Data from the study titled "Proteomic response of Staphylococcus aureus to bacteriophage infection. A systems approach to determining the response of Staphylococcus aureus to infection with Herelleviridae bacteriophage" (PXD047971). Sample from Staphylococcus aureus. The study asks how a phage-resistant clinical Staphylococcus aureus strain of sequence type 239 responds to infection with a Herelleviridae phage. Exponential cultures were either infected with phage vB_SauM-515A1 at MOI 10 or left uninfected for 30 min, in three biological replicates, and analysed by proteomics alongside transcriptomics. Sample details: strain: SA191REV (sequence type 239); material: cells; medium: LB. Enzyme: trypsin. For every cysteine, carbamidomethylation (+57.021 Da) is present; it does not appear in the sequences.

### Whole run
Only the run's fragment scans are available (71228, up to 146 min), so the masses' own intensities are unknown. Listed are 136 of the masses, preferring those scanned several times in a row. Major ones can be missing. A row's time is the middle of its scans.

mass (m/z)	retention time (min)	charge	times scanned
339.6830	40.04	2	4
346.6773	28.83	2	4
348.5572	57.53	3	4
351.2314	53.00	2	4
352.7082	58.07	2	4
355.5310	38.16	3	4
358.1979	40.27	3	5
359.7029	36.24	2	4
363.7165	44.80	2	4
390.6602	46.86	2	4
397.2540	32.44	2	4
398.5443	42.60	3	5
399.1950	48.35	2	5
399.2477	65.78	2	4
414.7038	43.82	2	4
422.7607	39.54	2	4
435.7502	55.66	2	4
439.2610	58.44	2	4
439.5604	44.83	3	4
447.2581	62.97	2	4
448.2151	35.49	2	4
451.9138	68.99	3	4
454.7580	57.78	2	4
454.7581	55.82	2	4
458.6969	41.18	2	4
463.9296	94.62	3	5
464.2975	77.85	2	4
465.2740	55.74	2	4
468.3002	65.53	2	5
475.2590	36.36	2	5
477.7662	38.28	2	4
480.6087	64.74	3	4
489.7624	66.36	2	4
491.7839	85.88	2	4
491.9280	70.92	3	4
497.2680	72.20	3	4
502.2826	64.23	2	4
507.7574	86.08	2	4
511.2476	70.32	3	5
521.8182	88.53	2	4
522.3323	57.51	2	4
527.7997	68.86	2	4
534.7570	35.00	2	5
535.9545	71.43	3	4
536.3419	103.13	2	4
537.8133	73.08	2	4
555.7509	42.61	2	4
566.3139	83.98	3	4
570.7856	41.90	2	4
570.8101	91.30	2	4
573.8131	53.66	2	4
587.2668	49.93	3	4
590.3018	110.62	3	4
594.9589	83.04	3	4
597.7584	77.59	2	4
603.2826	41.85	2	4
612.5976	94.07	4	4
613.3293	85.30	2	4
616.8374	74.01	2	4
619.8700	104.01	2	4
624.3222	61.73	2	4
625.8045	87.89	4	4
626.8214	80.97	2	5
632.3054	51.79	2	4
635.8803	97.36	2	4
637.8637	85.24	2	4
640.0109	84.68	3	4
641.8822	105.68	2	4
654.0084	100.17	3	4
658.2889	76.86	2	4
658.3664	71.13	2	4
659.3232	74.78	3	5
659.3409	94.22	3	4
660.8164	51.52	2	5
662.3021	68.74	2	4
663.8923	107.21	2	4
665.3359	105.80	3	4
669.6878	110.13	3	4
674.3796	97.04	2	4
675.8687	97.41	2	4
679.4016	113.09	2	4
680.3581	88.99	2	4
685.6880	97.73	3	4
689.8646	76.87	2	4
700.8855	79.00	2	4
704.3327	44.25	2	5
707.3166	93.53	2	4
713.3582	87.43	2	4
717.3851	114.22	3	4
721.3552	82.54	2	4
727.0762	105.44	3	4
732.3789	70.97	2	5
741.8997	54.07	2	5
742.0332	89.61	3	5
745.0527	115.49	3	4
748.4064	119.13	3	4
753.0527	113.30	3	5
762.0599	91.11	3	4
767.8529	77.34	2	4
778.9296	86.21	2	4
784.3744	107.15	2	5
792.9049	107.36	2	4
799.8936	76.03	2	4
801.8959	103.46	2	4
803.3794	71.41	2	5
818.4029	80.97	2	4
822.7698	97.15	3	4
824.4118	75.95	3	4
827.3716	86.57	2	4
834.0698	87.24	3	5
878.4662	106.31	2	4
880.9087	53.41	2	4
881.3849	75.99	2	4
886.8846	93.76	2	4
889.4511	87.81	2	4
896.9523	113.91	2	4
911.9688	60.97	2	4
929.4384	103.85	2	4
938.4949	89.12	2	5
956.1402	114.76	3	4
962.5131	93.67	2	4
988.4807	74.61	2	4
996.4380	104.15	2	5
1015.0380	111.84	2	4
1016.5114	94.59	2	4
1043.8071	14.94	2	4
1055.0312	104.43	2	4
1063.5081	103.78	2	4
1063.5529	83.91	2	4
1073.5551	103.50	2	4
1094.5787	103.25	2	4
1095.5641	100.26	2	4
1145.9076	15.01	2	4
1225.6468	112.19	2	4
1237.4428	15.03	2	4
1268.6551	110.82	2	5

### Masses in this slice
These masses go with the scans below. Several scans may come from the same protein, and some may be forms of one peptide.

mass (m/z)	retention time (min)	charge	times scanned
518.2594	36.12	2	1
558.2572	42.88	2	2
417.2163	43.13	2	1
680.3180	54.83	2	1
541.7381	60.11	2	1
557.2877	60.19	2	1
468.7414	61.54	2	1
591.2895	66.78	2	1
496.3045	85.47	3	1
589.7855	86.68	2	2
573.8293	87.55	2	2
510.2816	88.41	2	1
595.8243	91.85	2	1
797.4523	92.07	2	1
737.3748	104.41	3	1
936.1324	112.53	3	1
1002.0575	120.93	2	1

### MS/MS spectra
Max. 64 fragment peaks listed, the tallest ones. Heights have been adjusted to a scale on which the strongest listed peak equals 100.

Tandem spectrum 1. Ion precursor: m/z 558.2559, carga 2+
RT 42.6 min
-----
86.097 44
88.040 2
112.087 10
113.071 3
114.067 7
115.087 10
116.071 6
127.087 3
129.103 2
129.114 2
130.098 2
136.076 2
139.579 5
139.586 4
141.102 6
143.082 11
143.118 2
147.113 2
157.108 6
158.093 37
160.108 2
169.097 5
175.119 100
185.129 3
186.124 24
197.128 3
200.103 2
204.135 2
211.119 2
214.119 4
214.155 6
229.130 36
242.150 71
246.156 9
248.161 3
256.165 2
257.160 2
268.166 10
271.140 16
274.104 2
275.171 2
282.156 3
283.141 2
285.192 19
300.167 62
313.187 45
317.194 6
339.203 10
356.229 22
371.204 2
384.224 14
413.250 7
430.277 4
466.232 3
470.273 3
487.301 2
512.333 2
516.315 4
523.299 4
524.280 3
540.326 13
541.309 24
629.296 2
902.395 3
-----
Best match: NVSGEYSMTK
ID confidence: 0.50
Fragment annotation:
  129.103 y1-H2O
  136.076 imm Y
  147.113 y1
  186.124 a2
  214.119 b2
  248.161 y2
  283.141 b3-H2O
  466.232 y4
  629.296 y5
  902.395 y8

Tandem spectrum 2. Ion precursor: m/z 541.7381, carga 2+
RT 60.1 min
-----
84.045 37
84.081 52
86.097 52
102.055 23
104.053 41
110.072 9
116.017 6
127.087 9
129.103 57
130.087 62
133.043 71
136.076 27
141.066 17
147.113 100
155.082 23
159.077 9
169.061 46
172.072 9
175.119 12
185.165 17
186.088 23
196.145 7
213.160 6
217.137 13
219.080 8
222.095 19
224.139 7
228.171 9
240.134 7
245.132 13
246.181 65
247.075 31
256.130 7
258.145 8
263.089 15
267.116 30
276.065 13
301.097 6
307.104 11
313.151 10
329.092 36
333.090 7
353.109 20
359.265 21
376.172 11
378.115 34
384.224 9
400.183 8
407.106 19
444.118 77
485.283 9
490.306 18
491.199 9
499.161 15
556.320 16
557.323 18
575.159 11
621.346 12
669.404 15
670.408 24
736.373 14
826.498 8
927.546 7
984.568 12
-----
Best match: EGCDMMIVK
ID confidence: 0.99
Fragment annotation:
  84.045 imm E-H2O
  84.081 imm K-NH3
  86.097 imm L/I
  102.055 a1
  104.053 imm M
  129.103 y1-H2O
  130.087 y1-NH3
  133.043 imm C(cam)
  147.113 y1
  159.077 a2
  169.061 b2-H2O
  185.165 internal IV-CO
  213.160 internal IV
  217.137 internal MI-CO
  219.080 internal DM-CO
  228.171 y2-H2O
  245.132 internal MI
  246.181 y2
  247.075 internal DM
  263.089 internal MM
  276.065 internal CD
  329.092 b3-H2O
  359.265 y3
  376.172 internal MMI
  378.115 internal DMM
  407.106 internal CDM
  444.118 b4-H2O
  490.306 y4
  491.199 internal DMMI
  575.159 b5-H2O
  621.346 y5
  736.373 y6

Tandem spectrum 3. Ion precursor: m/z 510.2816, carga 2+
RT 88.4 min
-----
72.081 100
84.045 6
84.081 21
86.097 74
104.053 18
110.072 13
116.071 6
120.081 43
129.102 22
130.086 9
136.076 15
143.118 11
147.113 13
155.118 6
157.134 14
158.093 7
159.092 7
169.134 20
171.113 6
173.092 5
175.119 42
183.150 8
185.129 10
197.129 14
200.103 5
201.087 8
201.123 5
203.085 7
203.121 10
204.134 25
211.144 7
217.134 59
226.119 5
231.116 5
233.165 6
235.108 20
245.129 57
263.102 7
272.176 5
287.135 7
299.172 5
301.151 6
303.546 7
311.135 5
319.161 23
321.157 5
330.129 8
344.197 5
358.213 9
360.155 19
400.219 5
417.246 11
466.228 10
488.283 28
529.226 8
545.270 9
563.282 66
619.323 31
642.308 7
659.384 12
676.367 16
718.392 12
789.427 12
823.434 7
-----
Best match: VPFLPFDGK
ID confidence: 0.99
Fragment annotation:
  72.081 imm V
  84.081 imm K-NH3
  86.097 imm L/I
  120.081 imm F
  129.102 y1-H2O
  130.086 y1-NH3
  147.113 y1
  169.134 a2
  183.150 internal LP-CO
  197.129 b2
  204.134 y2
  211.144 internal LP
  217.134 internal PF-CO
  235.108 internal FD-CO
  245.129 internal PF
  263.102 internal FD
  301.151 y3-H2O
  319.161 y3
  344.197 b3
  358.213 internal PFL
  360.155 internal PFD
  466.228 y4
  545.270 y5-H2O
  563.282 y5
  676.367 y6
  823.434 y7
Apparently also in the isolation window: IAEEAGAVAVMALER, 3+, precursor 510.60. Ions: y1 175.119, b2 185.129, y3 417.246, y4 488.283, y5 619.323, b7 642.308, y6 718.392, y7 789.427

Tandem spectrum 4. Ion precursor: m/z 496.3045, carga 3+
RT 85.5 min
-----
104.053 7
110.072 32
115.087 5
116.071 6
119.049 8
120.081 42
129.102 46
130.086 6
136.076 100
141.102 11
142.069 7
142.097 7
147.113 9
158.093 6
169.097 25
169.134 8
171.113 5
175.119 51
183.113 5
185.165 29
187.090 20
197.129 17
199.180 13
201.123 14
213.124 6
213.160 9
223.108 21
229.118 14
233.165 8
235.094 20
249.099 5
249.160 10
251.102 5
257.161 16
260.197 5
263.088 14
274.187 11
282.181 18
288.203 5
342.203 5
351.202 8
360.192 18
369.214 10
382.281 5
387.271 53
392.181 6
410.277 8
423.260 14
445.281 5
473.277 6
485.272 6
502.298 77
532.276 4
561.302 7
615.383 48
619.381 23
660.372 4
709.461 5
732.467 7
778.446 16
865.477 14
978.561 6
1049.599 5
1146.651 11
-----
Best match: IVKPALSYLDIVR
ID confidence: 0.99
Fragment annotation:
  136.076 imm Y
  141.102 internal PA-CO
  158.093 y1-NH3
  169.097 internal PA
  175.119 y1
  183.113 internal LS-H2O
  185.165 a2
  201.123 internal LS
  213.160 b2
  223.108 internal SY-CO
  229.118 internal LD
  251.102 internal SY
  257.161 y2-NH3
  274.187 y2
  282.181 internal PAL
  342.203 internal LDI
  369.214 internal PALS
  387.271 y3
  392.181 internal YLD
  410.277 internal KPAL
  485.272 y4-NH3
  502.298 y4
  532.276 internal PALSY
  615.383 y5
  709.461 b7
  778.446 y6
  865.477 y7
  978.561 y8
  1049.599 y9
  1146.651 y10

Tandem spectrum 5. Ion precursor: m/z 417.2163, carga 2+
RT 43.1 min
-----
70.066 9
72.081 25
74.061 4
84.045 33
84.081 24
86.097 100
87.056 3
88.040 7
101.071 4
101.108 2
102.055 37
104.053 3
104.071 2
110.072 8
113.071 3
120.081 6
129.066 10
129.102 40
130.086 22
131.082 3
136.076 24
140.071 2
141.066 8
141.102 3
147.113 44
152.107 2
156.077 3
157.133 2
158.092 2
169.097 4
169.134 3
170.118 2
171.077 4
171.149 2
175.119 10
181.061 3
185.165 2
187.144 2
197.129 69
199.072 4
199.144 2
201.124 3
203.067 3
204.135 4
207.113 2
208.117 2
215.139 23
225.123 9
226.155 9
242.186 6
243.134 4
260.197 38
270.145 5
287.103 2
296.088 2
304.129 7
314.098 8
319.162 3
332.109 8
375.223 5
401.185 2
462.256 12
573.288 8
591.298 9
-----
Best match: ELESDLK
ID confidence: 0.85
Fragment annotation:
  84.045 imm E-H2O
  84.081 imm K-NH3
  86.097 imm L/I
  88.040 imm D
  101.108 imm K
  102.055 a1
  129.102 y1-H2O
  130.086 y1-NH3
  147.113 y1
  203.067 internal SD
  215.139 a2
  225.123 b2-H2O
  242.186 y2-H2O
  243.134 b2
  260.197 y2
  314.098 internal ESD-H2O
  332.109 internal ESD
  375.223 y3
  462.256 y4
  573.288 y5-H2O
  591.298 y5

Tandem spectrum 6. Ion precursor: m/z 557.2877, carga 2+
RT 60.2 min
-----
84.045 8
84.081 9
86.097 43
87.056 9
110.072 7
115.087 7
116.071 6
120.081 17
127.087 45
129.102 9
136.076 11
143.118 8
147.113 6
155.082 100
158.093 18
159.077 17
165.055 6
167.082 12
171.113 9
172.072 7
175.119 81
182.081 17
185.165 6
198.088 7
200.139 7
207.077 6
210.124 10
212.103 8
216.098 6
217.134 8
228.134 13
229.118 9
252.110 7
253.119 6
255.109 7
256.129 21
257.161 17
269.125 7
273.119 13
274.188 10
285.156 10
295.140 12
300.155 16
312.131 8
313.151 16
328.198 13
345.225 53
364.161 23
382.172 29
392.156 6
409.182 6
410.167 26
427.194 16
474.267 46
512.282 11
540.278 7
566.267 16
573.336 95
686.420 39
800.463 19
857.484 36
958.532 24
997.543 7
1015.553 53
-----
Best match: NHTNVPVVAY
ID confidence: 0.55
Fragment annotation:
  87.056 a1
  110.072 imm H
  136.076 imm Y
  182.081 y1
  252.110 b2
  253.119 y2
  566.267 b5

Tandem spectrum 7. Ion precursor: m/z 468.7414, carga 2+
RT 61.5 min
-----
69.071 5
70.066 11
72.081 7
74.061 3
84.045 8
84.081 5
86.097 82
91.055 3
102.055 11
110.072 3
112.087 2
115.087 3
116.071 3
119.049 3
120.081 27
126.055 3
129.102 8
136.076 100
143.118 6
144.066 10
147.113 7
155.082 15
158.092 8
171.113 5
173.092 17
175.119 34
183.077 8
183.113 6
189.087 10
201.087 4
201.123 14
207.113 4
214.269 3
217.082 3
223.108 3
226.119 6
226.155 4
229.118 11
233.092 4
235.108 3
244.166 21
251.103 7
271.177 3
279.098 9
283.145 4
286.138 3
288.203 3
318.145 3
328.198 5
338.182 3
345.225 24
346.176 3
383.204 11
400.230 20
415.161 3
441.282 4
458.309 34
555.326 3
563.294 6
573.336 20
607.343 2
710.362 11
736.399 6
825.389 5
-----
Best match: EAYDLGIR
ID confidence: 0.99
Fragment annotation:
  84.045 imm E-H2O
  86.097 imm L/I
  102.055 a1
  112.087 imm R-NH3
  136.076 imm Y
  143.118 internal LG-CO
  158.092 y1-NH3
  171.113 internal LG
  173.092 a2
  175.119 y1
  183.077 b2-H2O
  201.087 b2
  201.123 internal DL-CO
  207.113 internal AY-CO
  229.118 internal DL
  235.108 internal AY
  251.103 internal YD-CO
  271.177 y2-NH3
  279.098 internal YD
  286.138 internal DLG
  288.203 y2
  328.198 y3-NH3
  345.225 y3
  441.282 y4-NH3
  458.309 y4
  555.326 y5-H2O
  573.336 y5
  736.399 y6

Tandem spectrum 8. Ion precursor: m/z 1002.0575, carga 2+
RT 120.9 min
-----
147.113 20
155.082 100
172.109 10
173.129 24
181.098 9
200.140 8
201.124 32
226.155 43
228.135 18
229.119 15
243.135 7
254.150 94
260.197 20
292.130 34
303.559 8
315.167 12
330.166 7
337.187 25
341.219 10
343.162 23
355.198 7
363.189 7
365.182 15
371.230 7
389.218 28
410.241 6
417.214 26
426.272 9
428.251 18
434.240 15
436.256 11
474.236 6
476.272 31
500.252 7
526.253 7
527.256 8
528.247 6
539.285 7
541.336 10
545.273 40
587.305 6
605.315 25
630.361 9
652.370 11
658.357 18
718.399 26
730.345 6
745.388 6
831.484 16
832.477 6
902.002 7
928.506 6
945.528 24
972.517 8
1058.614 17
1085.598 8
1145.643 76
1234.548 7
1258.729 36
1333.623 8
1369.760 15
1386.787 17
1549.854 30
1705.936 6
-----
Best match: SLPGVYQISLNLLESELK
ID confidence: 0.99
Fragment annotation:
  147.113 y1
  155.082 internal PG
  173.129 a2
  200.140 internal LN-CO
  201.124 b2
  228.135 internal LN
  243.135 internal LE
  254.150 internal PGV
  260.197 y2
  292.130 internal YQ
  315.167 internal SLN
  330.166 internal LES
  337.187 b4-H2O
  341.219 internal LNL
  355.198 b4
  371.230 y3-H2O
  417.214 internal PGVY
  428.251 internal ISLN
  436.256 b5-H2O
  476.272 y4
  545.273 internal PGVYQ
  587.305 y5-H2O
  605.315 y5
  658.357 internal PGVYQI
  718.399 y6
  745.388 b7
  831.484 y7
  902.002 y16^2
  928.506 y8-NH3
  945.528 y8
  1058.614 y9
  1145.643 y10
  1258.729 y11
  1369.760 y12-NH3
  1386.787 y12
  1549.854 y13
  1705.936 y15
Apparently also in the isolation window: DLNIDVVLECTGFYTDK, 2+, precursor 1001.48. Ions: b2 229.119, b3 343.162, y3 363.189, y4 526.253, y6 730.345

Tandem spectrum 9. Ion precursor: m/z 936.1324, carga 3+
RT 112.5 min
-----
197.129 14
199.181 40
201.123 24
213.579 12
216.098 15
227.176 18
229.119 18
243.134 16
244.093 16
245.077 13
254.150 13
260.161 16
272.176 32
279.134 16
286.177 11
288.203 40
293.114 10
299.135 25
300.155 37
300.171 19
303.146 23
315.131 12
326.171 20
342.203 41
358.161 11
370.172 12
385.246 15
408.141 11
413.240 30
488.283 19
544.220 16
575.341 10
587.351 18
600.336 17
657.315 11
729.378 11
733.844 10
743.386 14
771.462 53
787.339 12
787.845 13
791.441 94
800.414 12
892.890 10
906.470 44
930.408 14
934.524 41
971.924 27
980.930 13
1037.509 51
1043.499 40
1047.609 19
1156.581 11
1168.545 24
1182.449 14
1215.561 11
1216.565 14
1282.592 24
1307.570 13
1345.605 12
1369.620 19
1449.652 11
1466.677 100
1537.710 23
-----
Best match: TAISQVEAGADIIAPSNMMDGFVAEIR
ID confidence: 0.99
Fragment annotation:
  199.181 internal II-CO
  201.123 internal IS
  216.098 internal SQ
  227.176 internal II
  229.119 internal VE
  243.134 internal EI
  244.093 internal GAD
  286.177 b3
  288.203 y2
  299.135 internal PSN
  300.155 internal VEA
  315.131 internal AGAD
  342.203 internal DII
  370.172 internal APSN
  413.240 internal ADII
  488.283 y4
  587.351 y5
  600.336 b6
  729.378 b7
  733.844 y13^2
  791.441 y7
  800.414 b8
  906.470 y8
  1037.509 y9
  1043.499 b11
  1156.581 b12
  1168.545 y10
  1282.592 y11
  1369.620 y12
  1449.652 y13-NH3
  1466.677 y13
  1537.710 y14

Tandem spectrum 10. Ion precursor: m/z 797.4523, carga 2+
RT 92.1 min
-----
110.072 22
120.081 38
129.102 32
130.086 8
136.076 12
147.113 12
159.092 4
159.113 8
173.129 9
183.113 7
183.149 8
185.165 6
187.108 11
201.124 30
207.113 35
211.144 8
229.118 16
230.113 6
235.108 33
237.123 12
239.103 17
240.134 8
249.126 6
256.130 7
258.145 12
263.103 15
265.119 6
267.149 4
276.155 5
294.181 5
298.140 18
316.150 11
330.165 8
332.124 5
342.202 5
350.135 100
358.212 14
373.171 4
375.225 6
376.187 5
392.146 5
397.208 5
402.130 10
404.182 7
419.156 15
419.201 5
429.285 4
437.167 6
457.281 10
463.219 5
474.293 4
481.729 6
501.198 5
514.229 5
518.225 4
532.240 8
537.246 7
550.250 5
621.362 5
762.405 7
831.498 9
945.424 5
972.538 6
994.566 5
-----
Best match: KEDLIYPIFVVEK selected as M+1
ID confidence: 0.99
Fragment annotation:
  120.081 imm F
  129.102 y1-H2O
  130.086 y1-NH3
  136.076 imm Y
  147.113 y1
  240.134 b2-H2O
  258.145 b2
  276.155 y2
  373.171 b3
  375.225 y3
  474.293 y4
  621.362 y5
  762.405 b6
  831.498 y7
  972.538 b8
  994.566 y8

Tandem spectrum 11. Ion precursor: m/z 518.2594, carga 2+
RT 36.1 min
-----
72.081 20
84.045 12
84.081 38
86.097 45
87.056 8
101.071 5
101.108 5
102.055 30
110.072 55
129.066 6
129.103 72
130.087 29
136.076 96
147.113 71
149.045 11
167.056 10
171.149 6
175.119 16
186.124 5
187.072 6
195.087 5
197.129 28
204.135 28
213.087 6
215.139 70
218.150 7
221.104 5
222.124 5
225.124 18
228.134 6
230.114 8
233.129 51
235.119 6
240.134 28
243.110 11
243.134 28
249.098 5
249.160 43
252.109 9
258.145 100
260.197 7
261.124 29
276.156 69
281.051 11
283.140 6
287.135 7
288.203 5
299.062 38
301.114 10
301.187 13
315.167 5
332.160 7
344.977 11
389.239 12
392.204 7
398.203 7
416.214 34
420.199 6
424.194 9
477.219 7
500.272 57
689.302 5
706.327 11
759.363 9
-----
Best match: unidentified

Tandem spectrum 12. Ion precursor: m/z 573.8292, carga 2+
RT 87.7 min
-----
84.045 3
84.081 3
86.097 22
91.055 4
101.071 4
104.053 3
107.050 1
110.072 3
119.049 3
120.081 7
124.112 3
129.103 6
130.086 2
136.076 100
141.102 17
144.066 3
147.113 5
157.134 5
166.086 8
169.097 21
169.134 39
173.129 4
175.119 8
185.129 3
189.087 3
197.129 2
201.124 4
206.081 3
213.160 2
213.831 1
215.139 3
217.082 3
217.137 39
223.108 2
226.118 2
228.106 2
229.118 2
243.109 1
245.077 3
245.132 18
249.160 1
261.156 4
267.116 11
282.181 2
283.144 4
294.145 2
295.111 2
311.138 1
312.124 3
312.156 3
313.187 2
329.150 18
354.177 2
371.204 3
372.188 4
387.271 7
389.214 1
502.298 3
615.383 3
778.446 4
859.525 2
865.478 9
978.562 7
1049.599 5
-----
Compared with scan 4, this peptide measures about 340.25 Da lighter. Recurring here: that scan's y1, y3, y4, y5, y6, y7, y8 and y9.
Best match: PALSYLDIVR
ID confidence: 0.99
Fragment annotation:
  86.097 imm L/I
  136.076 imm Y
  141.102 a2
  157.134 internal AL-CO
  169.097 b2
  173.129 internal LS-CO
  175.119 y1
  185.129 internal AL
  201.124 internal LS
  213.160 internal IV
  229.118 internal LD
  282.181 b3
  387.271 y3
  502.298 y4
  615.383 y5
  778.446 y6
  865.478 y7
  978.562 y8
  1049.599 y9

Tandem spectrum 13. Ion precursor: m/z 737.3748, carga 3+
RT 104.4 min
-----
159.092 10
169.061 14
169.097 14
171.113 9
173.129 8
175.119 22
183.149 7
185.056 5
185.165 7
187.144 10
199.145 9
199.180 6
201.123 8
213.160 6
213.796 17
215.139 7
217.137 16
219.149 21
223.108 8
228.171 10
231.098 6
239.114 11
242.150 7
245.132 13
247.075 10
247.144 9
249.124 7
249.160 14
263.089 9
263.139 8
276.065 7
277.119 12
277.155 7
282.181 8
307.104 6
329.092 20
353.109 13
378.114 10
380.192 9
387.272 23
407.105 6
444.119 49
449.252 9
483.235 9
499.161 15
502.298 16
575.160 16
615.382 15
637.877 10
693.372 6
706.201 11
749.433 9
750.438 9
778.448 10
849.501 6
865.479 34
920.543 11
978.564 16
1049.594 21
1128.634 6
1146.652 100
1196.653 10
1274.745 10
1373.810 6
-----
Relative to scan 4, this peptide measures about 723.21 Da heavier. The peaks in common include scan 4's y3, y4, y5, y6, y7, y8, y9 and y10.
Best match: EGCDMMIVKPALSYLDIVR
ID confidence: 0.99
Fragment annotation:
  169.061 b2-H2O
  169.097 internal PA
  173.129 internal LS-CO
  175.119 y1
  185.165 internal IV-CO
  201.123 internal LS
  213.160 internal IV
  217.137 internal MI-CO
  228.171 internal VK
  245.132 internal MI
  247.075 internal DM
  249.160 internal YL-CO
  263.089 internal MM
  276.065 internal CD
  277.155 internal YL
  282.181 internal PAL
  329.092 b3-H2O
  378.114 internal DMM
  387.272 y3
  407.105 internal CDM
  444.119 b4-H2O
  502.298 y4
  575.160 b5-H2O
  615.382 y5
  637.877 y11^2
  706.201 b6-H2O
  778.448 y6
  865.479 y7
  978.564 y8
  1049.594 y9
  1128.634 y10-H2O
  1146.652 y10
  1274.745 y11
  1373.810 y12

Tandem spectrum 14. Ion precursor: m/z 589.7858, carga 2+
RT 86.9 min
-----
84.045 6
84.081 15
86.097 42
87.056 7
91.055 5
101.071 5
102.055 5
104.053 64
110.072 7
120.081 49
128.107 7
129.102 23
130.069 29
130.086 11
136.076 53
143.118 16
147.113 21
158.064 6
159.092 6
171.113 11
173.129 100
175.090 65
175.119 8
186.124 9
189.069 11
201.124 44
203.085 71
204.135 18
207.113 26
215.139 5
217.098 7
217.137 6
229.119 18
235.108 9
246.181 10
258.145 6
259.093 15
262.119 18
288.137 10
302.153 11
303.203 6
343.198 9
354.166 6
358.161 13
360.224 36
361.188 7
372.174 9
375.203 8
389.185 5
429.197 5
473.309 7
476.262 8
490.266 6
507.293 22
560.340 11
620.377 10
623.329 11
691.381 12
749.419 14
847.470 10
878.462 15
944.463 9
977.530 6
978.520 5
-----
Best match: YASSFFGPFR
ID confidence: 0.90
Fragment annotation:
  120.081 imm F
  136.076 imm Y
  175.119 y1
  207.113 a2
  217.098 b2-H2O
  235.108 b2
  476.262 y4
  623.329 y5
  944.463 y8
Apparently also in the isolation window: SIMGVMSLGVGK, 2+, precursor 589.82. Ions: y1 147.113, b2 201.124, y2 204.135, y3 303.203, y4 360.224, b4 389.185, y5 473.309, y6 560.340, y7 691.381, y9 847.470

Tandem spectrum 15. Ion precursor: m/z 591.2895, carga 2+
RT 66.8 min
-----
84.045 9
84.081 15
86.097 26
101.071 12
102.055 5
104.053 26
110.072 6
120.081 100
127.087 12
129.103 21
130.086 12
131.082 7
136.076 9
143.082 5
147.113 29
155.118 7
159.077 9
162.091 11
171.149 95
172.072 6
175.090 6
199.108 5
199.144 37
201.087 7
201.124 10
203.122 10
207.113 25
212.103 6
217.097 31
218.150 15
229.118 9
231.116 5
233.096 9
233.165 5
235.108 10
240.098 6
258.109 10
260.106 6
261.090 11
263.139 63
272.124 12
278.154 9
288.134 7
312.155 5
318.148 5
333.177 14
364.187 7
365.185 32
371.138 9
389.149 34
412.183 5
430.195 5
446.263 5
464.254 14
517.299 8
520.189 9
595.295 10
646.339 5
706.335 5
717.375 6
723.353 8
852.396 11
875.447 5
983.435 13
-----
Best match: VVMEQMVSMK
ID confidence: 0.99
Fragment annotation:
  84.045 imm E-H2O
  84.081 imm K-NH3
  101.071 imm Q
  102.055 imm E
  104.053 imm M
  129.103 y1-H2O
  130.086 y1-NH3
  147.113 y1
  171.149 a2
  199.144 b2
  278.154 y2
  318.148 internal MVS
  365.185 y3
  371.138 internal MEQ-H2O
  389.149 internal MEQ
  464.254 y4
  520.189 internal MEQM
  595.295 y5
  723.353 y6
  852.396 y7
  983.435 y8
Apparently also in the isolation window: FSASAAEAIDAK, 2+, precursor 590.80. Ions: y2 218.150, b2 235.108, y3 333.177, y4 446.263, y5 517.299, y6 646.339, y7 717.375, y9 875.447

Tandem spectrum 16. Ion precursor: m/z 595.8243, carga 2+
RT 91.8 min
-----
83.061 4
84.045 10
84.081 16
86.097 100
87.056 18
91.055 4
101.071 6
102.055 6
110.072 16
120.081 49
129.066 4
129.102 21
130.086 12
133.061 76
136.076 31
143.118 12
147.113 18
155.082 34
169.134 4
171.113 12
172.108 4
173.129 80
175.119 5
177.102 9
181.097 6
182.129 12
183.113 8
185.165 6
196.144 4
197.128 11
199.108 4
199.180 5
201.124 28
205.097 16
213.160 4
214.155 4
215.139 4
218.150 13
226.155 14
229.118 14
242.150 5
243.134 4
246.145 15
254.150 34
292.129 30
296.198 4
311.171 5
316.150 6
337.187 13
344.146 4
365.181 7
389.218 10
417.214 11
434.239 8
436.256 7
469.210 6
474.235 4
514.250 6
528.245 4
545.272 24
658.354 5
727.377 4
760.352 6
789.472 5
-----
Relative to scan 8, this peptide measures about 812.47 Da lighter. The peaks in common include scan 8's b2. Moved by the same mass: scan 8's y8 to 133.061 (y1 here), y9 to 246.145 (y2 here).
Best match: SLPGVYQISLN
ID confidence: 0.60
Fragment annotation:
  84.045 imm Q-NH3
  86.097 imm L/I
  87.056 imm N
  101.071 imm Q
  133.061 y1
  136.076 imm Y
  155.082 internal PG
  173.129 a2
  183.113 b2-H2O
  201.124 b2
  214.155 internal QI-CO
  229.118 y2-NH3
  242.150 internal QI
  246.145 y2
  254.150 internal PGV
  292.129 internal YQ
  316.150 y3-NH3
  337.187 b4-H2O
  417.214 internal PGVY
  436.256 b5-H2O
  545.272 internal PGVYQ
  658.354 internal PGVYQI
  727.377 b7-H2O

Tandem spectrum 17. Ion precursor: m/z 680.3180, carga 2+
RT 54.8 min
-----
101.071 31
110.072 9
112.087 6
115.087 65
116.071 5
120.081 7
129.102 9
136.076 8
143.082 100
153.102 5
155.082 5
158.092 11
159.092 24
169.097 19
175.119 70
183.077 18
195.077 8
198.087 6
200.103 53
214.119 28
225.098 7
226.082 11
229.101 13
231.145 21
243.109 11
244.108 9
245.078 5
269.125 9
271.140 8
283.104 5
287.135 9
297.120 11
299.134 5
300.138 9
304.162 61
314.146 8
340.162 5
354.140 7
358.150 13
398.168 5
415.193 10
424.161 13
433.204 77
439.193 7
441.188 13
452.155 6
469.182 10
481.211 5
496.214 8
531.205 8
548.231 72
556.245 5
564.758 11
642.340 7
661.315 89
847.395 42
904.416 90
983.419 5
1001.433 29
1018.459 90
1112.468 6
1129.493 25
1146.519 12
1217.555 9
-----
Best match: AAAQNGWIDEER
ID confidence: 0.99
Fragment annotation:
  101.071 imm Q
  112.087 imm R-NH3
  115.087 a2
  143.082 b2
  158.092 y1-NH3
  159.092 imm W
  175.119 y1
  200.103 internal AQ
  214.119 b3
  243.109 internal QN
  244.108 internal GW
  245.078 internal DE
  271.140 internal AAQ
  287.135 y2-NH3
  304.162 y2
  314.146 internal AQN
  358.150 internal NGW
  415.193 y3-H2O
  433.204 y3
  439.193 b5-NH3
  496.214 b6-NH3
  531.205 y4-NH3
  548.231 y4
  564.758 y9-H2O^2
  661.315 y5
  847.395 y6
  904.416 y7
  1001.433 y8-NH3
  1018.459 y8
  1129.493 y9-NH3
  1146.519 y9
  1217.555 y10

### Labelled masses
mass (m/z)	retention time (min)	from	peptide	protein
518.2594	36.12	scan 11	unknown	-
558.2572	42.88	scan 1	NVSGEYSMTK (uncertain)	hemB, if the peptide is right
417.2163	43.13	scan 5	ELESDLK	hemB
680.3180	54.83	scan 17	AAAQNGWIDEER	hemB
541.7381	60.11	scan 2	EGCDMMIVK	hemB
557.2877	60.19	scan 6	NHTNVPVVAY (uncertain)	hemB, if the peptide is right
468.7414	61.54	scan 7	EAYDLGIR	hemB
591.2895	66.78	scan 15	VVMEQMVSMK	hemB
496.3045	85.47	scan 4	IVKPALSYLDIVR	hemB
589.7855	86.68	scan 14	YASSFFGPFR	hemB
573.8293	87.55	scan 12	PALSYLDIVR	hemB
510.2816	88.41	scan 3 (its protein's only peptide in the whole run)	VPFLPFDGK	ABC transporter permease (A0A641A945) (rests on one peptide)
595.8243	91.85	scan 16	SLPGVYQISLN (uncertain)	hemB, if the peptide is right
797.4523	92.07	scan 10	KEDLIYPIFVVEK selected as M+1	hemB
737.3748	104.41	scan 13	EGCDMMIVKPALSYLDIVR	hemB
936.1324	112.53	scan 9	TAISQVEAGADIIAPSNMMDGFVAEIR	hemB
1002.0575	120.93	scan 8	SLPGVYQISLNLLESELK	hemB

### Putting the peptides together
- Scans 2, 4, 5, 7, 8, 9, 10, 12, 13, 14, 15 and 17: 12 peptides of Delta-aminolevulinic acid dehydratase (hemB, P0C1R9). These scans cover residues 26-38, 47-72, 150-176, 196-205, 233-258 and 282-303 of its 323 residues. Scans 1, 6 and 16 may belong here too.